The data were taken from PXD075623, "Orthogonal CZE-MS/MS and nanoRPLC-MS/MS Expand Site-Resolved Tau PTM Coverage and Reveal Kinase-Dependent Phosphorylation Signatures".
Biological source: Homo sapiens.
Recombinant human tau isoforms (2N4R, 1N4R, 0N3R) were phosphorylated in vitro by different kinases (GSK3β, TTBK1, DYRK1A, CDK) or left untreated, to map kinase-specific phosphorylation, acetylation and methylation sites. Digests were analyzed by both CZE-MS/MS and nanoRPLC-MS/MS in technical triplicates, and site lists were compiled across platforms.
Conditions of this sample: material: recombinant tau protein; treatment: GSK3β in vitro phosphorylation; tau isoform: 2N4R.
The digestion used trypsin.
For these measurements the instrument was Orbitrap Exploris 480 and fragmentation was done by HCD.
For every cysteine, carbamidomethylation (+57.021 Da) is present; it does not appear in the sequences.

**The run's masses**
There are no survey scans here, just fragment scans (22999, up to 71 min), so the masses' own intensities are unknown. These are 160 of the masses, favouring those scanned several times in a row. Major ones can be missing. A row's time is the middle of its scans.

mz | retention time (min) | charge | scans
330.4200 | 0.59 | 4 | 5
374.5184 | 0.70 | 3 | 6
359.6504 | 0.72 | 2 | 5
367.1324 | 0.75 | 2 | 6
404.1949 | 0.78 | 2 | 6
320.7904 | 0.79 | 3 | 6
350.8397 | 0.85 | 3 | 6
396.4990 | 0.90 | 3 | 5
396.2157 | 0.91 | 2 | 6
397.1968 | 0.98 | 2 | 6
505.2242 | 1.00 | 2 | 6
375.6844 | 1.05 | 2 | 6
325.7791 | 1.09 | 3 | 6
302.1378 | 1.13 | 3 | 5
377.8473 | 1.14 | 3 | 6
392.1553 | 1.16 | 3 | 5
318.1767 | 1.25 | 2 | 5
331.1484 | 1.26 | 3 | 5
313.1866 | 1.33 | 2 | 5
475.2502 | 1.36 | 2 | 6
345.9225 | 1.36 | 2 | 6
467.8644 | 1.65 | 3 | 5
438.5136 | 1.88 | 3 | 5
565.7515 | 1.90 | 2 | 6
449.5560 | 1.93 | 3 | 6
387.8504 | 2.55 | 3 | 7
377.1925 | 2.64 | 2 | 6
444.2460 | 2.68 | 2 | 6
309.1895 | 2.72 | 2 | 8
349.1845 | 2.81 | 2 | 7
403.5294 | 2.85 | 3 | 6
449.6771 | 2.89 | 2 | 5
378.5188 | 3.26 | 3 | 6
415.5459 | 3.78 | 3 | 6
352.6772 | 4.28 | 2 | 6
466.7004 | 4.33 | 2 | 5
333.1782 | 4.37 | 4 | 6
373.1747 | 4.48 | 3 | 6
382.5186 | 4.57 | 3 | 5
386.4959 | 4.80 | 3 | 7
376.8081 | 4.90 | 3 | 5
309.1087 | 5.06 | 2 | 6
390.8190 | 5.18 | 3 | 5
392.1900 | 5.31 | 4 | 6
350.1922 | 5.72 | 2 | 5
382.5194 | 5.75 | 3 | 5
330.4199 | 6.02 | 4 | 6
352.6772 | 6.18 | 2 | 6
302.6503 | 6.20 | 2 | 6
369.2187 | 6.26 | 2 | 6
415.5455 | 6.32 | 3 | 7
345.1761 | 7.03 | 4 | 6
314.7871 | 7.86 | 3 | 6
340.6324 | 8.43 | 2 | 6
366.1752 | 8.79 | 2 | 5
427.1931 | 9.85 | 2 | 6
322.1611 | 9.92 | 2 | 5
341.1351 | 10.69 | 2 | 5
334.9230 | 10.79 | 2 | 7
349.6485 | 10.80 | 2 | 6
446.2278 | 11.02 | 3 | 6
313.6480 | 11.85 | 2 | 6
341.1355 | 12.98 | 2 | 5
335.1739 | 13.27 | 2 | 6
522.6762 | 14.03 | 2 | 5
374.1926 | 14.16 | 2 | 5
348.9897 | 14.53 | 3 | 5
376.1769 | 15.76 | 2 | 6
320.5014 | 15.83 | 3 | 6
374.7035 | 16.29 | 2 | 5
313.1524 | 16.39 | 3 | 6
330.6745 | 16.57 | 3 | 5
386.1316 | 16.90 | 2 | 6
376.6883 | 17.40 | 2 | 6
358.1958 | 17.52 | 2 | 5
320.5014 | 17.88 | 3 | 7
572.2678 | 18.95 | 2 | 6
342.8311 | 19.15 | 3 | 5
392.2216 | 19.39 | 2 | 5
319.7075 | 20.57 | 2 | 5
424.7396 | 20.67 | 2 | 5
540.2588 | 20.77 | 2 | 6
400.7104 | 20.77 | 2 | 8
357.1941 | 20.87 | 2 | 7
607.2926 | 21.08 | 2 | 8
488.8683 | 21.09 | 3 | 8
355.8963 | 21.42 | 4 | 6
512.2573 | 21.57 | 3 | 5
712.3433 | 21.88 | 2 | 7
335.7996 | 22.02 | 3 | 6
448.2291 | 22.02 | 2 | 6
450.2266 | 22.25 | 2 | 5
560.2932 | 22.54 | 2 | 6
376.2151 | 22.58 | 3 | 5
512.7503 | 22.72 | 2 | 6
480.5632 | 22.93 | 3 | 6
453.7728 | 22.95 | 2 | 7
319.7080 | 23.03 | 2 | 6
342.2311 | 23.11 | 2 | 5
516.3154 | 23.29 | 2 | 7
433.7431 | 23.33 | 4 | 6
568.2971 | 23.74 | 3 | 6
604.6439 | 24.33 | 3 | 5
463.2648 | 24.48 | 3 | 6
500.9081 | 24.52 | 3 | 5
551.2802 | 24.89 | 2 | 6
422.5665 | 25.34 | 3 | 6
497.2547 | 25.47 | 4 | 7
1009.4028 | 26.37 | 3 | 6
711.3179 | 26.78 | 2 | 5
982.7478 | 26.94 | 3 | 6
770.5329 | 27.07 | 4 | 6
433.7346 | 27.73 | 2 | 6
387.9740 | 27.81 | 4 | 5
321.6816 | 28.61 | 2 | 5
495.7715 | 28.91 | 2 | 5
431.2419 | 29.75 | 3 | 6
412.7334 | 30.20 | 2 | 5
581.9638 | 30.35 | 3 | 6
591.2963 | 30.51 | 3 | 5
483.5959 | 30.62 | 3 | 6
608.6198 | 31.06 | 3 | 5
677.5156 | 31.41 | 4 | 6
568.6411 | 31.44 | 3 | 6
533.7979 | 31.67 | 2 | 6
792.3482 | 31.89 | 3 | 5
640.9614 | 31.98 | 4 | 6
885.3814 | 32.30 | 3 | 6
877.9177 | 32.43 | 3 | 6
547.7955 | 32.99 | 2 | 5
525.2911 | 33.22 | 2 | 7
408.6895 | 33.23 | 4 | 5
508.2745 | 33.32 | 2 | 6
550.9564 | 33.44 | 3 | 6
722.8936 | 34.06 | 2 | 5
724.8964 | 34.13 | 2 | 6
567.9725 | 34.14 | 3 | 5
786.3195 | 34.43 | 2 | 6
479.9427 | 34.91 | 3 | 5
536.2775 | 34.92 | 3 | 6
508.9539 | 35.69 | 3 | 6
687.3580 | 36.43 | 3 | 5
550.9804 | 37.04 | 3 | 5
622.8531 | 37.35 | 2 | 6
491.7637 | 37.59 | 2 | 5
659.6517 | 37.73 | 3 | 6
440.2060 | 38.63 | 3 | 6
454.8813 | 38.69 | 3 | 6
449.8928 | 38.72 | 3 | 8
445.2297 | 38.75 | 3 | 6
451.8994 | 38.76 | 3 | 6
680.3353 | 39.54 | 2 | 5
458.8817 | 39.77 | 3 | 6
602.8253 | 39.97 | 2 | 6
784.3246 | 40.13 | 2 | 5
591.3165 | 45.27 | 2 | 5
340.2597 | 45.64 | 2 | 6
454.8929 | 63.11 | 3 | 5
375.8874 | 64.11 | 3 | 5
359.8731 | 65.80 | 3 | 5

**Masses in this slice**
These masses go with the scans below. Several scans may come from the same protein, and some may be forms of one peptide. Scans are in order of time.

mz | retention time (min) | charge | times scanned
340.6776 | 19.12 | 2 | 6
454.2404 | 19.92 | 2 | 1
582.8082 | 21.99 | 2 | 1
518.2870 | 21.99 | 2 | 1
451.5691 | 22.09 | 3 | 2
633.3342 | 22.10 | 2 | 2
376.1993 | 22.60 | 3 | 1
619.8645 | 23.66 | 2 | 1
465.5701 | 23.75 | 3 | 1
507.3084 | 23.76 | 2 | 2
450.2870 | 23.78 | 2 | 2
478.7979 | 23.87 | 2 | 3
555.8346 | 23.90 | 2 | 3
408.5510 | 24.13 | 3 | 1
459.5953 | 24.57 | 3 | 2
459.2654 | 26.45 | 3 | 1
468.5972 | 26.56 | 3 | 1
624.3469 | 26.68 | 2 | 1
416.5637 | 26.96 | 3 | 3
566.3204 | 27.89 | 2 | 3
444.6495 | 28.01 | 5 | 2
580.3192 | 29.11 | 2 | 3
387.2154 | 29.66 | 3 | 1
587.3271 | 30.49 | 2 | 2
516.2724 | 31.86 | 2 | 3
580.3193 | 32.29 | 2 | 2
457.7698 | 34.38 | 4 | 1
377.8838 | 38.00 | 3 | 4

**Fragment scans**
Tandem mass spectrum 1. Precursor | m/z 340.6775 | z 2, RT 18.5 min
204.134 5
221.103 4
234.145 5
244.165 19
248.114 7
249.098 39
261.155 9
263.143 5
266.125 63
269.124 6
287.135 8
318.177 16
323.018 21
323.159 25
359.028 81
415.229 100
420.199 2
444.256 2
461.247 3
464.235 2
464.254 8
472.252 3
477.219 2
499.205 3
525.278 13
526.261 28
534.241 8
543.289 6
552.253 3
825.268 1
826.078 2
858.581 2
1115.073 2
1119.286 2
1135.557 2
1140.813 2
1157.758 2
Best hit: HQPGGGK
Confidence in the match: 0.99
Source protein: Microtubule-associated protein tau (MAPT, P10636)
Peaks accounted for: y5 (415.229), b2 (266.125), b2-NH3 (249.098), y6-NH3 (526.261), y4 (318.177), y3 (261.155), b6 (534.241), b2-H2O (248.114), y6 (543.289), internal PGGG (269.124), y2 (204.134), b4 (420.199), b5 (477.219)

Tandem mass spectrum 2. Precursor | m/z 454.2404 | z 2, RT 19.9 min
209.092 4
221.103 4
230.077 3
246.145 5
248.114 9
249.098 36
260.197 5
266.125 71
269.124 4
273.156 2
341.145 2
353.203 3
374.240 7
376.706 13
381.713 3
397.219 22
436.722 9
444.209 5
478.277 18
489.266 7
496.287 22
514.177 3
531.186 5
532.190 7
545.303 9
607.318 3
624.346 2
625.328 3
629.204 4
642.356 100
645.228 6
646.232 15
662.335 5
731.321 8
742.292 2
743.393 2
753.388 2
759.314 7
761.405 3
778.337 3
Compared with scan 1, this peptide measures about 227.13 Da heavier. Recurring here: that scan's b2. Moved by the same mass: that scan's y4 to 545.303 (y6 here), y5 to 642.356 (y7 here).
Best hit: HQPGGGKVQ
Confidence in the match: 0.99
Source protein: Microtubule-associated protein tau (MAPT, P10636)
Peaks accounted for: y7 (642.356), b2 (266.125), b2-NH3 (249.098), internal PGGGKV (496.287), internal PGGGK (397.219), b2-H2O (248.114), y6 (545.303), y3 (374.240), y2 (246.145), b7 (662.335), internal PGGG (269.124), y7-NH3 (625.328), b8 (761.405), b8-H2O (743.393), y6(2+) (273.156), y8-NH3 (753.388)

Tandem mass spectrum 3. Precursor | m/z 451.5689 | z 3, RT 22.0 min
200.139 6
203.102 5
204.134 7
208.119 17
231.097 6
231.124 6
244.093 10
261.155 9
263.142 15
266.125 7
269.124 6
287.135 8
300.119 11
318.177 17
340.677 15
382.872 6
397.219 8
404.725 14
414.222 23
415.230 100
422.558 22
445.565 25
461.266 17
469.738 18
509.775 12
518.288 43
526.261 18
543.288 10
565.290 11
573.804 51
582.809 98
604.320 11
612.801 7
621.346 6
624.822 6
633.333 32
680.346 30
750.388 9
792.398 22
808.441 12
Compared with scan 1, this peptide measures about 672.34 Da heavier. Shared peaks include scan 1's y2, y3, y4, y5 and y6.
Best hit: STENLKHQPGGGK
Confidence in the match: 0.99
Source protein: Microtubule-associated protein tau (MAPT, P10636)
Peaks accounted for: y5 (415.230), y11(2+) (582.809), y11-H2O(2+) (573.804), y10(2+) (518.288), y12(2+) (633.333), y7 (680.346), precursor-H2O(3+) (445.565), b7-H2O (792.398), y12(3+) (422.558), b8(2+) (469.738), y6-NH3 (526.261), y4 (318.177), y9(2+) (461.266), y5(2+) (208.119), y7(2+) (340.677), y8(2+) (404.725), y8 (808.441), y10-NH3(2+) (509.775), b3-H2O (300.119), internal EN (244.093), y6 (543.288), y3 (261.155), y2 (204.134), internal HQ (266.125), y12-NH3(2+) (624.822), internal PGGG (269.124), internal TE (231.097), internal TE-CO (203.102)

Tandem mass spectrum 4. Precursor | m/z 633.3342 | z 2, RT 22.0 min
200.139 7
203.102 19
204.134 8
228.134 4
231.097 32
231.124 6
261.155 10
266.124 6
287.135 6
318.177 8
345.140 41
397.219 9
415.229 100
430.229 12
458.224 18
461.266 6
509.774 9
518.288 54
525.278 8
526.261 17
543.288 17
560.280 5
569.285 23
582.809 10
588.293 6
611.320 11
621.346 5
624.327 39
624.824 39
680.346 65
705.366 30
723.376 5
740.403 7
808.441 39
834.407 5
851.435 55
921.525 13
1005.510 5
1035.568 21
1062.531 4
Compared with scan 3, this peptide measures about 87.03 Da lighter. The peaks in common include that scan's y4, y5, y6, y7, y8, y9(2+), y10(2+) and y11(2+).
Best hit: TENLKHQPGGGK
Confidence in the match: 0.99
Source protein: Microtubule-associated protein tau (MAPT, P10636)
Peaks accounted for: y5 (415.229), y7 (680.346), b7 (851.435), y10(2+) (518.288), b3 (345.140), y8 (808.441), precursor-NH3(2+) (624.824), precursor-H2O(2+) (624.327), b2 (231.097), b6-H2O (705.366), y10 (1035.568), a2 (203.102), b4 (458.224), y6 (543.288), y6-NH3 (526.261), y9 (921.525), a4 (430.229), y11(2+) (582.809), y3 (261.155), y10-NH3(2+) (509.774), y2 (204.134), y4 (318.177), internal NL-CO (200.139), internal HQ (266.124), y9(2+) (461.266), b11(2+) (560.280), b6 (723.376), b7-NH3 (834.407), b9 (1005.510), b10 (1062.531), internal NL (228.134)

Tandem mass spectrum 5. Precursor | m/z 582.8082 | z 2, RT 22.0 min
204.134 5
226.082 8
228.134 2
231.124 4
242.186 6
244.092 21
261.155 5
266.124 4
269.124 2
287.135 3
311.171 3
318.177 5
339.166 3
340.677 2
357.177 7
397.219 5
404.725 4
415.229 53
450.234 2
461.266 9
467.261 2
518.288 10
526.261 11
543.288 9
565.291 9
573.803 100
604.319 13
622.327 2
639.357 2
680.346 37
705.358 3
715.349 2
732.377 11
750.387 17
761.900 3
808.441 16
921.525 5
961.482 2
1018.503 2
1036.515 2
Against scan 4, the neutral mass is about 101.05 Da lighter. Shared peaks include scan 4's y4, y5, y6, y7, y8, y9, y9(2+) and y10(2+). Shifted by that mass: that scan's b3 to 244.092 (b2 here), b4 to 357.177 (b3 here), b6 to 622.327 (b5 here), b7 to 750.387 (b6 here), b10 to 961.482 (b9 here).
Best hit: ENLKHQPGGGK
Confidence in the match: 0.99
Source protein: Microtubule-associated protein tau (MAPT, P10636)
Peaks accounted for: precursor-H2O(2+) (573.803), y5 (415.229), y7 (680.346), b2 (244.092), b6 (750.387), y8 (808.441), b5-H2O (604.319), b6-H2O (732.377), y6-NH3 (526.261), y10(2+) (518.288), y6 (543.288), y9(2+) (461.266), b2-H2O (226.082), b3 (357.177), internal LK (242.186), y3 (261.155), y9 (921.525), y2 (204.134), y4 (318.177), internal HQ (266.124), y8(2+) (404.725), b3-H2O (339.166), b10 (1018.503), y7(2+) (340.677), b5 (622.327), internal NL (228.134), b9 (961.482), internal PGGG (269.124), b4-H2O (467.261)

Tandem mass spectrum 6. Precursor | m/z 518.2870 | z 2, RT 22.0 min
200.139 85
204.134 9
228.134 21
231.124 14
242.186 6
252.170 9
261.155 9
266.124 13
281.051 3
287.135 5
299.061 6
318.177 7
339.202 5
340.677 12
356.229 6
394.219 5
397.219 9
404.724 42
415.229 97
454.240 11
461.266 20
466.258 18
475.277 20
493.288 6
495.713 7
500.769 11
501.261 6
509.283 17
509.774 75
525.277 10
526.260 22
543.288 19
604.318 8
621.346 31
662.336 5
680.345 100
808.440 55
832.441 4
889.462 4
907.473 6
Relative to scan 5, this peptide measures about 129.04 Da lighter. Recurring here: that scan's y4, y5, y6, y7, y7(2+), y8, y8(2+) and y9(2+). Shifted by that mass: scan 5's b3 to 228.134 (b2 here), b5 to 493.288 (b4 here), b6 to 621.346 (b5 here), b9 to 832.441 (b8 here), b10 to 889.462 (b9 here).
Best hit: NLKHQPGGGK
Confidence in the match: 0.99
Source protein: Microtubule-associated protein tau (MAPT, P10636)
Peaks accounted for: y7 (680.345), y5 (415.229), a2 (200.139), precursor-NH3(2+) (509.774), y8 (808.440), y8(2+) (404.724), b5 (621.346), y6-NH3 (526.260), b2 (228.134), y9(2+) (461.266), b4-H2O (475.277), y6 (543.288), precursor-H2O(2+) (509.283), internal HQ (266.124), y7(2+) (340.677), y2 (204.134), y3 (261.155), b5-NH3 (604.318), y4 (318.177), internal LK (242.186), b3 (356.229), b4 (493.288), internal KHQ (394.219), b3-NH3 (339.202), b9 (889.462), b8 (832.441)

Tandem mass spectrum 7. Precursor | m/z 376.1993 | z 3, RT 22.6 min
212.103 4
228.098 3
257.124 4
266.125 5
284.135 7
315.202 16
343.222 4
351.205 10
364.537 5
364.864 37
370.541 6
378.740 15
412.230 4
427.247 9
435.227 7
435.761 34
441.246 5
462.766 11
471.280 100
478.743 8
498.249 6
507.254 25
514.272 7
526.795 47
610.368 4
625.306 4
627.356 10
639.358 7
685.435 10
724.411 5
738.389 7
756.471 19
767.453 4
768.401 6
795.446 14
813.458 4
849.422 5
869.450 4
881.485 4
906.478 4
Best hit: IGSTENLKHQ
Confidence in the match: 0.99
Source protein: Microtubule-associated protein tau (MAPT, P10636)
Peaks accounted for: y9(2+) (507.254), y8(2+) (478.743), y2 (284.135), y5 (639.358), y7(2+) (435.227), y9-H2O(2+) (498.249), y6 (768.401), y2-H2O (266.125), y3 (412.230), y7 (869.450)

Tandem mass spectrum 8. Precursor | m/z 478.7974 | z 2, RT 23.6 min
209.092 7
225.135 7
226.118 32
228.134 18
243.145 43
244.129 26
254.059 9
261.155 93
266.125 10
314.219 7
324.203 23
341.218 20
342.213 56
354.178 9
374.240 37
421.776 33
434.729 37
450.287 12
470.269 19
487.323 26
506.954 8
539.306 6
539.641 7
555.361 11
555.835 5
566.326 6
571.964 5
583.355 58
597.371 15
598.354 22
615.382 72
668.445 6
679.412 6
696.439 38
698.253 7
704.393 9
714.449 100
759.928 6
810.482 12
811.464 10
Best hit: GGKVQIINK
Confidence in the match: 0.99
Source protein: Microtubule-associated protein tau (MAPT, P10636)
Peaks accounted for: y6 (714.449), y2 (261.155), y5 (615.382), b6 (583.355), b4 (342.213), b3 (243.145), b7 (696.439), y3 (374.240), y7(2+) (421.776), b3-NH3 (226.118), y4 (487.323), y2-NH3 (244.129), b4-H2O (324.203), y5-NH3 (598.354), internal VQI (341.218), b5 (470.269), internal VQ (228.134), y8(2+) (450.287), b8 (810.482), a6 (555.361), a4 (314.219), b3-H2O (225.135), b6-NH3 (566.326), b7-NH3 (679.412), a7 (668.445)

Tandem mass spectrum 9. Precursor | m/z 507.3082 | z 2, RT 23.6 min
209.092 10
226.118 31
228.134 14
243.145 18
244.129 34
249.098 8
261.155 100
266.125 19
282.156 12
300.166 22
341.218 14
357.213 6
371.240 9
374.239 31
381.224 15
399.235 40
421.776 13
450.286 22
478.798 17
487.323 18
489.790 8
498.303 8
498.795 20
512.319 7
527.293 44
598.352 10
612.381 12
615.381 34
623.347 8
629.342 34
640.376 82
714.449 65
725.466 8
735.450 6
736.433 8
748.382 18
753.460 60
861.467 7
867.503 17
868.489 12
Compared with scan 8, the neutral mass is about 57.02 Da heavier. The peaks in common include scan 8's y2, y3, y4, y5, y6, y7(2+) and y8(2+). Shifted by that mass: scan 8's b3 to 300.166 (b4 here), b4 to 399.235 (b5 here), b5 to 527.293 (b6 here), b6 to 640.376 (b7 here), b7 to 753.460 (b8 here).
Best hit: GGGKVQIINK
Confidence in the match: 0.99
Source protein: Microtubule-associated protein tau (MAPT, P10636)
Peaks accounted for: y2 (261.155), b7 (640.376), y6 (714.449), b8 (753.460), b6 (527.293), b5 (399.235), y2-NH3 (244.129), y5 (615.381), y3 (374.239), b4 (300.166), y8(2+) (450.286), precursor-NH3(2+) (498.795), y2-H2O (243.145), y4 (487.323), y9(2+) (478.798), b9 (867.503), b5-H2O (381.224), internal VQ (228.134), internal VQI (341.218), y7(2+) (421.776), a7 (612.381), b4-H2O (282.156), y5-NH3 (598.352), a5 (371.240), a8 (725.466), precursor-H2O(2+) (498.303), b8-NH3 (736.433), b7-NH3 (623.347), y3-NH3 (357.213), b8-H2O (735.450)

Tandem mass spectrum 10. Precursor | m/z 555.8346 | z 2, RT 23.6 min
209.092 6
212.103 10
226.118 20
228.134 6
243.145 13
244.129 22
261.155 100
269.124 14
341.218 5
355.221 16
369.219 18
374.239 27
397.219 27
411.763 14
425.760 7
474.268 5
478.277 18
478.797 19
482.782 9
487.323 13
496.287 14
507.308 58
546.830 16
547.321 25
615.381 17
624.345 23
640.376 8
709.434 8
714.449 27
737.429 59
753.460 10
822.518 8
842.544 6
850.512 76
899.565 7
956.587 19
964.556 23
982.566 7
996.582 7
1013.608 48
Relative to scan 9, the neutral mass is about 97.05 Da heavier. Recurring here: that scan's y2, y3, y4, y5, y6 and y9(2+). Moved by the same mass: that scan's b4 to 397.219 (b5 here), b5 to 496.287 (b6 here), b6 to 624.345 (b7 here), b7 to 737.429 (b8 here), b8 to 850.512 (b9 here).
Best hit: PGGGKVQIINK
Confidence in the match: 0.99
Source protein: Microtubule-associated protein tau (MAPT, P10636)
Peaks accounted for: y2 (261.155), b9 (850.512), b8 (737.429), y10(2+) (507.308), y10 (1013.608), b5 (397.219), y3 (374.239), y6 (714.449), precursor-NH3(2+) (547.321), b7 (624.345), b10 (964.556), y2-NH3 (244.129), y9(2+) (478.797), y9 (956.587), b8(2+) (369.219), b6-H2O (478.277), y5 (615.381), precursor-H2O(2+) (546.830), b6 (496.287), b4 (269.124), y2-H2O (243.145), y4 (487.323), b3 (212.103), b10(2+) (482.782), a8 (709.434), a9 (822.518), y8 (899.565), b9(2+) (425.760), y10-NH3 (996.582), y7 (842.544), internal VQ (228.134), b10-NH3(2+) (474.268), internal VQI (341.218)

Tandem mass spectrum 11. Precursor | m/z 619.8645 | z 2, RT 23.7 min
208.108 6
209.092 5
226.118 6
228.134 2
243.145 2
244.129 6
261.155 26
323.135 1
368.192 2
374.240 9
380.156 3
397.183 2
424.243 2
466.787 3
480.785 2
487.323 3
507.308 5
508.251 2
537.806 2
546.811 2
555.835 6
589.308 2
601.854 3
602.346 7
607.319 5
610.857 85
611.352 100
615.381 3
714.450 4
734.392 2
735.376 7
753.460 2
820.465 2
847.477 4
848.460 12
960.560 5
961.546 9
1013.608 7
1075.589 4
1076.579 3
Against scan 10, this peptide measures about 128.06 Da heavier. The peaks in common include scan 10's y2, y3, y4, y5, y6, y10 and y10(2+). Shifted by that mass, divided by the ion's charge: that scan's b4 to 397.183 (b5 here), b10(2+) to 546.811 (b11(2+) here).
Best hit: QPGGGKVQIINK
Confidence in the match: 0.99
Source protein: Microtubule-associated protein tau (MAPT, P10636)
Peaks accounted for: precursor-NH3(2+) (611.352), precursor-H2O(2+) (610.857), y2 (261.155), b9-NH3 (848.460), y3 (374.240), b10-NH3 (961.546), b8-NH3 (735.376), y10 (1013.608), b2-H2O (208.108), y2-NH3 (244.129), b2 (226.118), y11(2+) (555.835), b10-H2O (960.560), y10(2+) (507.308), b7-NH3 (607.319), b2-NH3 (209.092), b11-NH3 (1075.589), y6 (714.450), b9-H2O (847.477), y5 (615.381), y4 (487.323), b5-NH3 (380.156), b10-H2O(2+) (480.785), y2-H2O (243.145), b8-NH3(2+) (368.192), b9-H2O(2+) (424.243), b11(2+) (546.811), b11-H2O(2+) (537.806), b6-NH3 (508.251), b5 (397.183), internal VQ (228.134), b8-H2O (734.392), b4-NH3 (323.135)

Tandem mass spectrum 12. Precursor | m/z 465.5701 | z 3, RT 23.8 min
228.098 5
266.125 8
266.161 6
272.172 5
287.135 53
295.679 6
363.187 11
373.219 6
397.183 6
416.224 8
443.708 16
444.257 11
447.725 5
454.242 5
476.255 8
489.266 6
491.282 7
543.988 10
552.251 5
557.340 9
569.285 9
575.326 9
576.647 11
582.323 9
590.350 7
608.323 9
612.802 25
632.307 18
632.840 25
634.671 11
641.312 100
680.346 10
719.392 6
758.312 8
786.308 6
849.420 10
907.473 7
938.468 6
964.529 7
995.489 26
Compared with scan 7, this peptide measures about 268.11 Da heavier. Shifted by that mass, divided by the ion's charge: scan 7's y2 to 552.251 (y6 here), y3 to 680.346 (y7 here), y5 to 907.473 (y9 here), y7(2+) to 569.285 (y11(2+) here), y8(2+) to 612.802 (y12(2+) here).
Best hit: IGSTENLKHQPGGG
Confidence in the match: 0.99
Source protein: Microtubule-associated protein tau (MAPT, P10636)
Peaks accounted for: y13(2+) (641.312), y4 (287.135), y12(2+) (612.802), y13-H2O(2+) (632.307), y7 (680.346), y11(2+) (569.285), internal HQ (266.125), y9 (907.473), internal KH (266.161), y6 (552.251), y9(2+) (454.242)

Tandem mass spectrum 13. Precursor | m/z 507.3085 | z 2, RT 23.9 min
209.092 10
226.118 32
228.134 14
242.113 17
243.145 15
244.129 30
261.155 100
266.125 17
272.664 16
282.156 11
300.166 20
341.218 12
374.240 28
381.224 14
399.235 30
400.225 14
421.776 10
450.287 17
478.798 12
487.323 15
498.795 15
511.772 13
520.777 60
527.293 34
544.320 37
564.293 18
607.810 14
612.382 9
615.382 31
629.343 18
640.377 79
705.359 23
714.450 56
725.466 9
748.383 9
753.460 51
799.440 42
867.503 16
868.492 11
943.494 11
Same precursor as scan 9 and at about the same time. Recurring here: scan 9's y2, y3, y4, y5, y6, y7(2+), y8(2+) and y9(2+).
Best hit: GGGKVQIINK
Confidence in the match: 0.99
Source protein: Microtubule-associated protein tau (MAPT, P10636)
Peaks accounted for: y2 (261.155), b7 (640.377), y6 (714.450), b8 (753.460), b6 (527.293), y5 (615.382), y2-NH3 (244.129), b5 (399.235), y3 (374.240), b4 (300.166), y8(2+) (450.287), b9 (867.503), y4 (487.323), precursor-NH3(2+) (498.795), y2-H2O (243.145), b5-H2O (381.224), internal VQ (228.134), y9(2+) (478.798), internal VQI (341.218), b4-H2O (282.156), y7(2+) (421.776), a7 (612.382), a8 (725.466)

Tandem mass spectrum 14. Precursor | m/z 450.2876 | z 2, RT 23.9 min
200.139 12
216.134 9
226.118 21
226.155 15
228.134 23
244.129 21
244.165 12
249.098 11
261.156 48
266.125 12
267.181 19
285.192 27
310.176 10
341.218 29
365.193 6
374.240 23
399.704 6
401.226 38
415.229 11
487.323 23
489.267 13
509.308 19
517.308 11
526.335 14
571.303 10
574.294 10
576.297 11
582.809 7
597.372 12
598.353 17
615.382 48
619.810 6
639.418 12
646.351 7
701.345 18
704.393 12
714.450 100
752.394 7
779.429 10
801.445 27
Relative to scan 8, the neutral mass is about 57.02 Da lighter. The peaks in common include that scan's y2, y3, y4, y5 and y6. Moved by the same mass: that scan's b4 to 285.192 (b3 here), b6 to 526.335 (b5 here), b7 to 639.418 (b6 here).
Best hit: GKVQIINK
Confidence in the match: 0.99
Source protein: Microtubule-associated protein tau (MAPT, P10636)
Peaks accounted for: y6 (714.450), y2 (261.156), y5 (615.382), internal VQI (341.218), b3 (285.192), y4 (487.323), internal VQ (228.134), y3 (374.240), y2-NH3 (244.129), b3-H2O (267.181), b5-NH3 (509.308), y5-NH3 (598.353), b5 (526.335), b6 (639.418), y4(2+) (244.165), internal VQ-CO (200.139)

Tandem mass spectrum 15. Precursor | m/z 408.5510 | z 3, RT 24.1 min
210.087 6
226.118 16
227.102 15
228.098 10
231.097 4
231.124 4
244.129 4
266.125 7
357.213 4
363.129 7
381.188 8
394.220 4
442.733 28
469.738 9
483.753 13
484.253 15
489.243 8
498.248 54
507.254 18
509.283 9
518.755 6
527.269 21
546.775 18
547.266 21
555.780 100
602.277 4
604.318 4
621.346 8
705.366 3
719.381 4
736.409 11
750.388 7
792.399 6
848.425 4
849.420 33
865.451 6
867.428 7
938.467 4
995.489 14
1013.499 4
Compared with scan 7, the neutral mass is about 97.06 Da heavier. Shifted by that mass, divided by the ion's charge: scan 7's y2 to 381.188 (y3 here), y3 to 509.283 (y4 here), y5 to 736.409 (y6 here), y6 to 865.451 (y7 here), y7(2+) to 483.753 (y8(2+) here).
Best hit: IGSTENLKHQP
Confidence in the match: 0.99
Source protein: Microtubule-associated protein tau (MAPT, P10636)
Peaks accounted for: y10(2+) (555.780), y9(2+) (527.269), y10-NH3(2+) (547.266), y10-H2O(2+) (546.775), y2-H2O (226.118), y8(2+) iso1 (484.253), y2-NH3 (227.102), y8(2+) (483.753), y6 (736.409), y4 (509.283), y3 (381.188), internal HQ (266.125), y9-NH3(2+) (518.755), y7 (865.451), b6 (602.277), y2 (244.129), internal TE (231.097), y6-NH3 (719.381), internal KHQ (394.220), y7-NH3 (848.425)

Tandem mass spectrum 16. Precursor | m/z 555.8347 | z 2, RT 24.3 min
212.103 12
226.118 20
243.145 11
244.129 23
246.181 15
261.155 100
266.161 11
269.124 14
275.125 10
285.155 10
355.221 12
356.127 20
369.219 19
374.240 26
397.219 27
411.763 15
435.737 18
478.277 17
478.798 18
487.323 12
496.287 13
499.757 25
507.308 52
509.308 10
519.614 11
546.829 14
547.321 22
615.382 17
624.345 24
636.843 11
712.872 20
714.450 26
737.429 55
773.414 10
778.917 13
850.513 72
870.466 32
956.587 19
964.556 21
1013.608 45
The same precursor as scan 10. The peaks in common include that scan's y3, y4, y5, y6, y9, y9(2+), y10 and y10(2+).
Best hit: PGGGKVQIINK
Confidence in the match: 0.99
Source protein: Microtubule-associated protein tau (MAPT, P10636)
Peaks accounted for: y2 (261.155), b9 (850.513), b8 (737.429), y10(2+) (507.308), y10 (1013.608), b5 (397.219), y6 (714.450), y3 (374.240), b7 (624.345), y2-NH3 (244.129), precursor-NH3(2+) (547.321), b10 (964.556), y9 (956.587), b8(2+) (369.219), y9(2+) (478.798), b6-H2O (478.277), y5 (615.382), precursor-H2O(2+) (546.829), b4 (269.124), b6 (496.287), b3 (212.103), y4 (487.323), y2-H2O (243.145)

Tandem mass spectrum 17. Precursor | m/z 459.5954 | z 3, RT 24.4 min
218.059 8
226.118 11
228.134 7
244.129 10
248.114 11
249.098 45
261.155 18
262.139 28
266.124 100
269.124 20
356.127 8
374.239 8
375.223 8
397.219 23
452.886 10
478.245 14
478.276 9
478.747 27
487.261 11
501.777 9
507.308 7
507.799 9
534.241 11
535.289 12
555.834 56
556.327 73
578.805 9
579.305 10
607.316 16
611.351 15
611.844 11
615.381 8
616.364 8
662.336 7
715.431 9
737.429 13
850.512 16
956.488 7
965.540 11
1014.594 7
Compared with scan 2, this peptide measures about 469.30 Da heavier. Shared peaks include that scan's b2 and b7. Moved by the same mass, divided by the ion's charge: that scan's y2 to 715.431 (y6 here), y6 to 1014.594 (y10 here), y6(2+) to 507.799 (y10(2+) here).
Best hit: HQPGGGKVQIIN(+0.98)K
Confidence in the match: 0.85
Other possibilities: HQPGGGKVQ(+0.98)IINK (prob. 0.05)
Positional isomers that this scan does not fully resolve.
Source protein: Microtubule-associated protein tau (MAPT, P10636)
Fragments explained for the first candidate: b2 (266.124), y11(2+) (556.327), b2-NH3 (249.098), y2 (262.139), internal PGGGK (397.219), internal PGGG (269.124), b12-NH3(2+) (607.316), b2-H2O (248.114), y12-NH3(2+) (611.844), internal QP (226.118), b6 (534.241), y2-H2O (244.129), y6 (715.431), b10(2+) (501.777), y10(2+) (507.799), y3 (375.223), y5 (616.364), internal VQ (228.134), y10 (1014.594), b7 (662.336)

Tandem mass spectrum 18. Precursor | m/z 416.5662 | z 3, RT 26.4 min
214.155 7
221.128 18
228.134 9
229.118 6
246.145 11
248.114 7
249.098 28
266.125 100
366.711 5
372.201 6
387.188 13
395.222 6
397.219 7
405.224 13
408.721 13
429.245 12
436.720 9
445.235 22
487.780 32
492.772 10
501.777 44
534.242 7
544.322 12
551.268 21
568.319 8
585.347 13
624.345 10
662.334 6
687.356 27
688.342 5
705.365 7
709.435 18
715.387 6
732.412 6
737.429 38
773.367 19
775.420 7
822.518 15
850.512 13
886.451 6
Compared with scan 17, this peptide measures about 129.09 Da lighter. The peaks in common include that scan's b2, b6, b7 and b10(2+).
Best hit: HQPGGGKVQIIN
Confidence in the match: 0.90
Source protein: Microtubule-associated protein tau (MAPT, P10636)
Peaks accounted for: b2 (266.125), b10(2+) (501.777), b2-NH3 (249.098), b9(2+) (445.235), y2 (246.145), precursor(2+) (624.345), b10-H2O(2+) (492.772), b9-NH3(2+) (436.720), y2-H2O (228.134), internal PGGGK (397.219), b2-H2O (248.114), b6 (534.242), y2-NH3 (229.118), b8-H2O(2+) (372.201), b7 (662.334)

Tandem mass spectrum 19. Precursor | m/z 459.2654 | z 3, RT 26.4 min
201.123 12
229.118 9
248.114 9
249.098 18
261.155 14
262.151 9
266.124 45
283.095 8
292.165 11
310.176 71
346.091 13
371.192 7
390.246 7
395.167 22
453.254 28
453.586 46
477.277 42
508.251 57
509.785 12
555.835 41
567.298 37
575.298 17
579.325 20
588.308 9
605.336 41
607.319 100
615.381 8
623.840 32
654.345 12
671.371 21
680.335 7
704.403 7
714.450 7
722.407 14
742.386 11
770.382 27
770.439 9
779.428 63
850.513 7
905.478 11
Compared with scan 17, this peptide measures about 0.99 Da lighter. The peaks in common include that scan's b2. Shifted by that mass, divided by the ion's charge: scan 17's y2 to 261.155, y5 to 615.381, y6 to 714.450, y11(2+) to 555.835.
Best hit: HQPGGGKVQIINK
Confidence in the match: 0.90
Source protein: Microtubule-associated protein tau (MAPT, P10636)
Peaks accounted for: precursor-NH3(3+) (453.586), b2 (266.124), y11(2+) (555.835), b2-NH3 (249.098), y2 (261.155), b2-H2O (248.114), y5 (615.381), y6 (714.450)

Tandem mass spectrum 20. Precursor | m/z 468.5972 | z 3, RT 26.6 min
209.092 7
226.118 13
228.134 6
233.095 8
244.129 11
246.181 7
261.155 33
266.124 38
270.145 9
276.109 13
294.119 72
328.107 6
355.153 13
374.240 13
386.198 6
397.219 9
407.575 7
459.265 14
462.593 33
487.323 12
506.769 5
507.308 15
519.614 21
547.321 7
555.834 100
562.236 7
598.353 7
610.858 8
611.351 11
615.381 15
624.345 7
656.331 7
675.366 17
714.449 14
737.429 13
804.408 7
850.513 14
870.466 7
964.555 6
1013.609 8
Compared with scan 19, this peptide measures about 28.00 Da heavier. The peaks in common include scan 19's y2, y5, y6 and y11(2+). Shifted by that mass: that scan's b2 to 294.119.
Best hit: (+27.99)-HQPGGGKVQIINK
Confidence in the match: 0.85
Source protein: Microtubule-associated protein tau (MAPT, P10636)
Peaks accounted for: y11(2+) (555.834), b2 (294.119), a2 (266.124), precursor-H2O(3+) (462.593), y2 (261.155), y5 (615.381), y10(2+) (507.308), y6 (714.449), b2-H2O (276.109), internal QP (226.118), y3 (374.240), y4 (487.323), y12-NH3(2+) (611.351), y2-NH3 (244.129), internal PGGGK (397.219), y10 (1013.609), y5-NH3 (598.353), y11-NH3(2+) (547.321), b6 (562.236), internal VQ (228.134), b8-H2O(2+) (386.198), b10-H2O(2+) (506.769)

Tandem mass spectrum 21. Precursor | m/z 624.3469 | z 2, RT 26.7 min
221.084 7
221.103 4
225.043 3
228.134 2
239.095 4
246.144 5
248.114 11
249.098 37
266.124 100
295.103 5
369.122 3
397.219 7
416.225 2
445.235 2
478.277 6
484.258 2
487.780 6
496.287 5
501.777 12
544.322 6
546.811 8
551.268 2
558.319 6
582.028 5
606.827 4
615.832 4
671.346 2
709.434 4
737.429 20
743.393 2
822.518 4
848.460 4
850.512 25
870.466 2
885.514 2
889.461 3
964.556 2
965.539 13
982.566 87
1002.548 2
The same neutral mass as scan 18, at another charge and at about the same time. Shared peaks include that scan's b2, b9(2+), b10(2+) and y2.
Best hit: HQPGGGKVQIIN
Confidence in the match: 0.85
Source protein: Microtubule-associated protein tau (MAPT, P10636)
Peaks accounted for: b2 (266.124), y10 (982.566), b2-NH3 (249.098), y10-NH3 (965.539), b10(2+) (501.777), b2-H2O (248.114), internal PGGGK (397.219), b11(2+) (558.319), internal PGGGKV (496.287), y2 (246.144), precursor-NH3(2+) (615.832), b9 (889.461), b9(2+) (445.235), y2-H2O (228.134), b10 (1002.548), y9 (885.514), b8-H2O (743.393)

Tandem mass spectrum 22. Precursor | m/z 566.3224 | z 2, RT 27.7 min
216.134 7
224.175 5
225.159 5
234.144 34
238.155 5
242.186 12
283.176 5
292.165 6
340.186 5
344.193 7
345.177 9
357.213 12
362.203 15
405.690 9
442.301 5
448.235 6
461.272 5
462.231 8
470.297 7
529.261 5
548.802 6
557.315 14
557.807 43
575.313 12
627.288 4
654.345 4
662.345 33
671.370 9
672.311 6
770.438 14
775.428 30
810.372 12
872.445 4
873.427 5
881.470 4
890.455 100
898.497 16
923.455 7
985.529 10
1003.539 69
Best hit: KLDLSNVQSK
Confidence in the match: 0.99
Source protein: Microtubule-associated protein tau (MAPT, P10636)
Peaks accounted for: y8 (890.455), y9 (1003.539), precursor-NH3(2+) (557.807), y2 (234.144), y6 (662.345), y7 (775.428), b8 (898.497), y3 (362.203), b7 (770.438), precursor-H2O(2+) (557.315), b3 (357.213), b2 (242.186), y5 (575.313), b9 (985.529), y3-NH3 (345.177), b6 (671.370), y3-H2O (344.193), y2-H2O (216.134), b4 (470.297), b3-NH3 (340.186), y4 (461.272), b2-H2O (224.175), y8-NH3 (873.427), b2-NH3 (225.159), a4 (442.301), b8-NH3 (881.470), y8-H2O (872.445), b6-NH3 (654.345)

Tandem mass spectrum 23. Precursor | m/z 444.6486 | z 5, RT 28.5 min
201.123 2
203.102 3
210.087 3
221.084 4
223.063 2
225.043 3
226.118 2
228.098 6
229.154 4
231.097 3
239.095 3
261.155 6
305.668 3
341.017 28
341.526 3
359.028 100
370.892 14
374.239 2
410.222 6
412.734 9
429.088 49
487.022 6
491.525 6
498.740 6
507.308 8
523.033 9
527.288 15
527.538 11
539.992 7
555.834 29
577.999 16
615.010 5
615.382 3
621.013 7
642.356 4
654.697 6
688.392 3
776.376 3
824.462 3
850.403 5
Compared with scan 19, this peptide measures about 843.43 Da heavier. The peaks in common include that scan's y2, y5 and y11(2+).
Best hit: IGSTEN(+0.98)LKHQPGGGKVQIINK
Confidence in the match: 0.75
Source protein: Microtubule-associated protein tau (MAPT, P10636), if the peptide is right
Peaks accounted for: y11(2+) (555.834), y16(3+) (577.999), y11(3+) (370.892), y10(2+) (507.308), y17(3+) (621.013), y18(3+) (654.697), y2 (261.155), y13(2+) (688.392), y5 (615.382), y3 (374.239)

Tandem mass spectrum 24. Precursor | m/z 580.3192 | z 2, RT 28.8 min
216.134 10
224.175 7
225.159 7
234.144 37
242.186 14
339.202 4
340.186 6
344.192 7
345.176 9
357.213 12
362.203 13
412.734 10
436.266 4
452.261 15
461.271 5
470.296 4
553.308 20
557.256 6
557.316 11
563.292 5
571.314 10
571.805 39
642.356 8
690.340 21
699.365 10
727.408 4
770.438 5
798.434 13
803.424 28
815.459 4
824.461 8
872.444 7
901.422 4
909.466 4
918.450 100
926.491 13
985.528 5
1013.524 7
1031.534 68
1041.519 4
Against scan 22, this peptide measures about 27.99 Da heavier. Recurring here: scan 22's b2, b3, b4, y2, y3 and y4. Moved by the same mass: that scan's b6 to 699.365, b7 to 798.434, b8 to 926.491, b9 to 1013.524, y6 to 690.340.
Best hit: KLDLS(+27.99)NVQSK
Confidence in the match: 0.90
Source protein: Microtubule-associated protein tau (MAPT, P10636)
Peaks accounted for: y8 (918.450), y9 (1031.534), precursor-NH3(2+) (571.805), y2 (234.144), y7 (803.424), y6 (690.340), b2 (242.186), y3 (362.203), b8 (926.491), b7 (798.434), b3 (357.213), precursor-H2O(2+) (571.314), y2-H2O (216.134), b6 (699.365), y3-NH3 (345.176), b2-H2O (224.175), b9 (1013.524), y3-H2O (344.192), b2-NH3 (225.159), b3-NH3 (340.186), a9 (985.528), a7 (770.438), y4 (461.271), y8-NH3 (901.422), b4 (470.296), b8-NH3 (909.466), b3-H2O (339.202)

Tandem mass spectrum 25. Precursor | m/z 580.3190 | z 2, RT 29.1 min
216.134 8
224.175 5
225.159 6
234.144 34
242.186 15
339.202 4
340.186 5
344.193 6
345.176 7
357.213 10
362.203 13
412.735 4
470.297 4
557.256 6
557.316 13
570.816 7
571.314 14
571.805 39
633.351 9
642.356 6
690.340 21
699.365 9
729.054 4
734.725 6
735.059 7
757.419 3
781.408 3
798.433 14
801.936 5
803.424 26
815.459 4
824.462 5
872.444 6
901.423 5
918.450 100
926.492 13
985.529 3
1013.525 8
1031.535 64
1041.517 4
Same precursor as scan 24 and at about the same time. The peaks in common include scan 24's b8, b9, y2, y3, y6, y7, y8 and y9.
Best hit: KLDLS(+27.99)NVQSK
Confidence in the match: 0.90
Source protein: Microtubule-associated protein tau (MAPT, P10636)
Peaks accounted for: y8 (918.450), y9 (1031.535), precursor-NH3(2+) (571.805), y2 (234.144), y7 (803.424), y6 (690.340), b2 (242.186), b7 (798.433), precursor-H2O(2+) (571.314), b8 (926.492), y3 (362.203), b3 (357.213), b6 (699.365), y2-H2O (216.134), b9 (1013.525), y3-NH3 (345.176), b2-NH3 (225.159), y3-H2O (344.193), b3-NH3 (340.186), b2-H2O (224.175), y8-NH3 (901.423), b3-H2O (339.202), b4 (470.297), b7-NH3 (781.408), a9 (985.529)

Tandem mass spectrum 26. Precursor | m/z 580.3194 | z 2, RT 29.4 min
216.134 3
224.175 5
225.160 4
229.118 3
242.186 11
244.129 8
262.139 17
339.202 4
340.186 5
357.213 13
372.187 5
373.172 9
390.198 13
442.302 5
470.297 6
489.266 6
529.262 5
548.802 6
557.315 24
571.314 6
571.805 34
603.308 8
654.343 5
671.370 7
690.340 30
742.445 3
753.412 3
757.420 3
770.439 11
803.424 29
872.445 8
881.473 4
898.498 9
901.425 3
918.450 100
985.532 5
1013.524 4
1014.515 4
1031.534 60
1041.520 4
The same precursor as scan 24. A modification may sit on another residue here, which would move the fragments between the two sites. The peaks in common include that scan's b2, b3, b4, b9, y6, y7, y8 and y9.
Best hit: KLDLSNVQS(+27.99)K
Confidence in the match: 0.90
Source protein: Microtubule-associated protein tau (MAPT, P10636)
Peaks accounted for: y8 (918.450), y9 (1031.534), precursor-NH3(2+) (571.805), y6 (690.340), y7 (803.424), y2 (262.139), b3 (357.213), y3 (390.198), b7 (770.439), b2 (242.186), y3-NH3 (373.172), b8 (898.498), y5 (603.308), y2-H2O (244.129), b6 (671.370), precursor-H2O(2+) (571.314), y4 (489.266), b4 (470.297), y3-H2O (372.187), a9 (985.532), a4 (442.302), b6-NH3 (654.343), b2-H2O (224.175), b3-NH3 (340.186), b2-NH3 (225.160), b3-H2O (339.202), b9 (1013.524), y9-NH3 (1014.515), b8-NH3 (881.473), a7 (742.445), internal LD (229.118), y8-NH3 (901.425), b7-NH3 (753.412)

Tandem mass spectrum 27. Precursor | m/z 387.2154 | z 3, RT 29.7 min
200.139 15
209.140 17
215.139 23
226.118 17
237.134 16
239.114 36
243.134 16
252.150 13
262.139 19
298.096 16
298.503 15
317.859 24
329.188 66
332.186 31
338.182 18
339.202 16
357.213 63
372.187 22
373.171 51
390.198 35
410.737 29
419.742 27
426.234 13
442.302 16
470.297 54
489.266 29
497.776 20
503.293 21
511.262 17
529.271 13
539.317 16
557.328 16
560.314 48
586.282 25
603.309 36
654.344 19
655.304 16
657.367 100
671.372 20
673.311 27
Same neutral mass as scan 26, in a different charge state and at about the same time. Shared peaks include scan 26's b3, b4, b6, y2, y3, y4 and y5.
Best hit: KLDLSNVQS(+27.99)K
Confidence in the match: 0.90
Source protein: Microtubule-associated protein tau (MAPT, P10636)
Peaks accounted for: b3 (357.213), b4 (470.297), y3-NH3 (373.171), y5 (603.309), y3 (390.198), y4 (489.266), y6-NH3 (673.311), y5-NH3 (586.282), y3-H2O (372.187), b6 (671.372), b6-NH3 (654.344), y2 (262.139), a4 (442.302), b5-H2O (539.317), b3-H2O (339.202), b5 (557.328)

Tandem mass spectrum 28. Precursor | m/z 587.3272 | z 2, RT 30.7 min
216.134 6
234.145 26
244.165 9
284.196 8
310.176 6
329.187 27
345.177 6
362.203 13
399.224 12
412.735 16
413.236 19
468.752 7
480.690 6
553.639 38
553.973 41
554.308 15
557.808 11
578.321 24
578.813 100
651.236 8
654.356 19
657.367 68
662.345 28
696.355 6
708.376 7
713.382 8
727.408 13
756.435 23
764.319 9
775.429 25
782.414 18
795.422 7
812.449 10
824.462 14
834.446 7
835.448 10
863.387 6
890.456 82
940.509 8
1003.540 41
Compared with scan 22, the neutral mass is about 42.01 Da heavier. The peaks in common include scan 22's y2, y3, y6, y7, y8 and y9. Shifted by that mass: that scan's b2 to 284.196, b3 to 399.224, b6 to 713.382, b7 to 812.449, b8 to 940.509.
Best hit: K(+42.01)LDLSNVQSK
Confidence in the match: 0.60
Other possibilities: (+42.01)-KLDLSNVQSK (prob. 0.30)
Positional isomers that this scan does not fully resolve.
Source protein: Microtubule-associated protein tau (MAPT, P10636)
Fragments explained for the first candidate: precursor-NH3(2+) (578.813), y8 (890.456), y9 (1003.540), y6 (662.345), y2 (234.145), y7 (775.429), precursor-H2O(2+) (578.321), y3 (362.203), b3 (399.224), b7 (812.449), b2 (284.196), b6 (713.382), b8 (940.509), b7-NH3 (795.422), b6-NH3 (696.355), y3-NH3 (345.177), y2-H2O (216.134)

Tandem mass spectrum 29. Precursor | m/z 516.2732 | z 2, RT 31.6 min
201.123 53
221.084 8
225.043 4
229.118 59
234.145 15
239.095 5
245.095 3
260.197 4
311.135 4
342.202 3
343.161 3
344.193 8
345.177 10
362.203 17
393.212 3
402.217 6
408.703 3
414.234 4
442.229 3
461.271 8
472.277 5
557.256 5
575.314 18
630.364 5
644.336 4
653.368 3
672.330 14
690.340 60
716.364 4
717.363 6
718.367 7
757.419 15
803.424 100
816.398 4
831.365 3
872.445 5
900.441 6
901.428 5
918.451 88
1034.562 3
Against scan 25, the neutral mass is about 128.09 Da lighter. Shared peaks include that scan's y2, y3, y6, y7 and y8. Moved by the same mass: that scan's b3 to 229.118 (b2 here), b4 to 342.202 (b3 here).
Best hit: LDLS(+27.99)NVQSK
Confidence in the match: 0.90
Source protein: Microtubule-associated protein tau (MAPT, P10636)
Peaks accounted for: y7 (803.424), y8 (918.451), y6 (690.340), b2 (229.118), a2 (201.123), y5 (575.314), y3 (362.203), y2 (234.145), y6-H2O (672.330), y3-NH3 (345.177), y4 (461.271), y3-H2O (344.193), y7(2+) (402.217), y8-H2O (900.441), y8-NH3 (901.428), b3 (342.202), internal LS(+27.99)N (343.161), y7-H2O(2+) (393.212), internal LS(+27.99)NV (442.229)

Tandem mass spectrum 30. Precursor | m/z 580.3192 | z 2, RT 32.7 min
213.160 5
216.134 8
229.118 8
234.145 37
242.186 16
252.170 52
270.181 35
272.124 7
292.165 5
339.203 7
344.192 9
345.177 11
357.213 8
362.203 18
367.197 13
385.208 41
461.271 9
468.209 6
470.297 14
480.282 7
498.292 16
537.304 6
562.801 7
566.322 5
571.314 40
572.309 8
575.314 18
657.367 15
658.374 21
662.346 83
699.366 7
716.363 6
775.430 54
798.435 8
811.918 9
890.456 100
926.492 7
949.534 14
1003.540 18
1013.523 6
Same precursor as scan 24, but 4 min later. A modification may sit on another residue here, which would move the fragments between the two sites. The peaks in common include that scan's b6, b7, b8, b9, y2, y3 and y4.
Best hit: (+27.99)-KLDLSNVQSK
Confidence in the match: 0.80
Other possibilities: K(+27.99)LDLSNVQSK (prob. 0.10)
Positional isomers that this scan does not fully resolve.
Source protein: Microtubule-associated protein tau (MAPT, P10636)
Fragments explained for the first candidate: y8 (890.456), y6 (662.346), y7 (775.430), b2-H2O (252.170), b3 (385.208), precursor-H2O(2+) (571.314), y2 (234.145), b2 (270.181), y5 (575.314), y3 (362.203), y9 (1003.540), a2 (242.186), b4 (498.292), a4 (470.297), b3-H2O (367.197), y3-NH3 (345.177), y4 (461.271), y3-H2O (344.192), b7 (798.435), a3 (357.213), internal LD (229.118), y2-H2O (216.134), b4-H2O (480.282), b8 (926.492), b6 (699.366), b9 (1013.523)

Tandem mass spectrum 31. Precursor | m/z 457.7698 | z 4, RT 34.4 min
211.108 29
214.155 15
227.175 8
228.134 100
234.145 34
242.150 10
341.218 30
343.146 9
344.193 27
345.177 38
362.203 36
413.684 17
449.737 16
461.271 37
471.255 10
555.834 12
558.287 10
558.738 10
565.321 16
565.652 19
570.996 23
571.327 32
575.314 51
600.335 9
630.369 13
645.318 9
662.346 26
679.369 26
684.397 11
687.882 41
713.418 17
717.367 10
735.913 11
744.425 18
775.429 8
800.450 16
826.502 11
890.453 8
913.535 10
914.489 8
Against scan 22, this peptide measures about 696.42 Da heavier. Shared peaks include scan 22's y2, y3, y4, y5, y6, y7 and y8.
Best hit: VQIIN(+0.98)KKLDLSNVQSK
Confidence in the match: 0.98
Source protein: Microtubule-associated protein tau (MAPT, P10636)
Peaks accounted for: b2 (228.134), y5 (575.314), y12(2+) (687.882), y3-NH3 (345.177), y4 (461.271), y3 (362.203), y2 (234.145), b3 (341.218), b2-NH3 (211.108), y3-H2O (344.193), y6 (662.346), y12-NH3(2+) (679.369), y13(2+) (744.425), internal QI-CO (214.155), y11(2+) (630.369), y13-NH3(2+) (735.913), b12(2+) (684.397), internal QI (242.150), y5-NH3 (558.287), y6-NH3 (645.318), internal II (227.175), y7 (775.429), y8 (890.453)

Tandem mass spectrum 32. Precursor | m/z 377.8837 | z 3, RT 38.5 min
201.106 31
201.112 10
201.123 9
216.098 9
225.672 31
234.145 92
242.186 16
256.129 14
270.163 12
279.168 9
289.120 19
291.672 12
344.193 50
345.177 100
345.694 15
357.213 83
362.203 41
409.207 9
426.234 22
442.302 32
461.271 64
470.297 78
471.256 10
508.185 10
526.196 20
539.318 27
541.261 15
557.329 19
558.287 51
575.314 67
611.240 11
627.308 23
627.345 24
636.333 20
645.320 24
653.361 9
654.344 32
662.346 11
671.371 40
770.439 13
The same neutral mass as scan 22, at another charge, but 11 min later. Recurring here: scan 22's b4, b6, b7, y2, y3, y4, y5 and y6.
Best hit: KLDLSNVQSK
Confidence in the match: 0.99
Source protein: Microtubule-associated protein tau (MAPT, P10636)
Peaks accounted for: y3-NH3 (345.177), y2 (234.145), b3 (357.213), b4 (470.297), y5 (575.314), y4 (461.271), y5-NH3 (558.287), y3-H2O (344.193), y3 (362.203), b6 (671.371), a4 (442.302), b6-NH3 (654.344), b5-H2O (539.318), y6-NH3 (645.320), b5 (557.329), b2 (242.186), b7 (770.439), b5-H2O(2+) (270.163), y6 (662.346), internal LS (201.123), b6-H2O (653.361), b5(2+) (279.168), internal QS (216.098)

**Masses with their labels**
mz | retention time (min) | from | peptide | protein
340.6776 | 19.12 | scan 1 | HQPGGGK | MAPT
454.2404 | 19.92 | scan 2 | HQPGGGKVQ | MAPT
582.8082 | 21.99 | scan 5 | ENLKHQPGGGK | MAPT
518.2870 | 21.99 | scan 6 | NLKHQPGGGK | MAPT
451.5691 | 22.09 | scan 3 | STENLKHQPGGGK | MAPT
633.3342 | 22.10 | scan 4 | TENLKHQPGGGK | MAPT
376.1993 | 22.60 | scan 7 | IGSTENLKHQ | MAPT
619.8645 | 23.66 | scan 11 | QPGGGKVQIINK | MAPT
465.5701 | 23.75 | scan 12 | IGSTENLKHQPGGG | MAPT
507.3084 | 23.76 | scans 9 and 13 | GGGKVQIINK | MAPT
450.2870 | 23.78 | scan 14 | GKVQIINK | MAPT
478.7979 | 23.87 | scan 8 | GGKVQIINK | MAPT
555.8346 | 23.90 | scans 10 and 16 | PGGGKVQIINK | MAPT
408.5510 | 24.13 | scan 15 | IGSTENLKHQP | MAPT
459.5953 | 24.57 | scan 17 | HQPGGGKVQIIN(+0.98)K (site uncertain) | MAPT
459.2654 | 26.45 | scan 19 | HQPGGGKVQIINK | MAPT
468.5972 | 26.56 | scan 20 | (+27.99)-HQPGGGKVQIINK | MAPT
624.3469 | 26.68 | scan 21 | HQPGGGKVQIIN | MAPT
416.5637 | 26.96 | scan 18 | HQPGGGKVQIIN | MAPT
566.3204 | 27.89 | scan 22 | KLDLSNVQSK | MAPT
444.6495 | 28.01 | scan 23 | IGSTEN(+0.98)LKHQPGGGKVQIINK (uncertain) | MAPT, if the peptide is right
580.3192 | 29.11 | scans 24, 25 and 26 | KLDLSNVQS(+27.99)K | MAPT
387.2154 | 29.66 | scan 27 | KLDLSNVQS(+27.99)K | MAPT
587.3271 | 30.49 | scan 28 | K(+42.01)LDLSNVQSK (site uncertain) | MAPT
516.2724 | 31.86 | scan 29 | LDLS(+27.99)NVQSK | MAPT
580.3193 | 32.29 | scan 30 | (+27.99)-KLDLSNVQSK (site uncertain) | MAPT
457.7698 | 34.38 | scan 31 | VQIIN(+0.98)KKLDLSNVQSK | MAPT
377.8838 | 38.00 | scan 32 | KLDLSNVQSK | MAPT

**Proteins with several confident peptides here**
- Scans 1, 2, 3, 4, 5, 6, 7, 8, 9, 10, 11, 12, 13, 14, 15, 16, 17, 18, 19, 20, 21, 22, 24, 25, 26, 27, 28, 29, 30, 31 and 32: 19 peptides of Microtubule-associated protein tau (MAPT, P10636). These scans cover residues 577-607 of its 758 residues. Scan 23 may belong here too.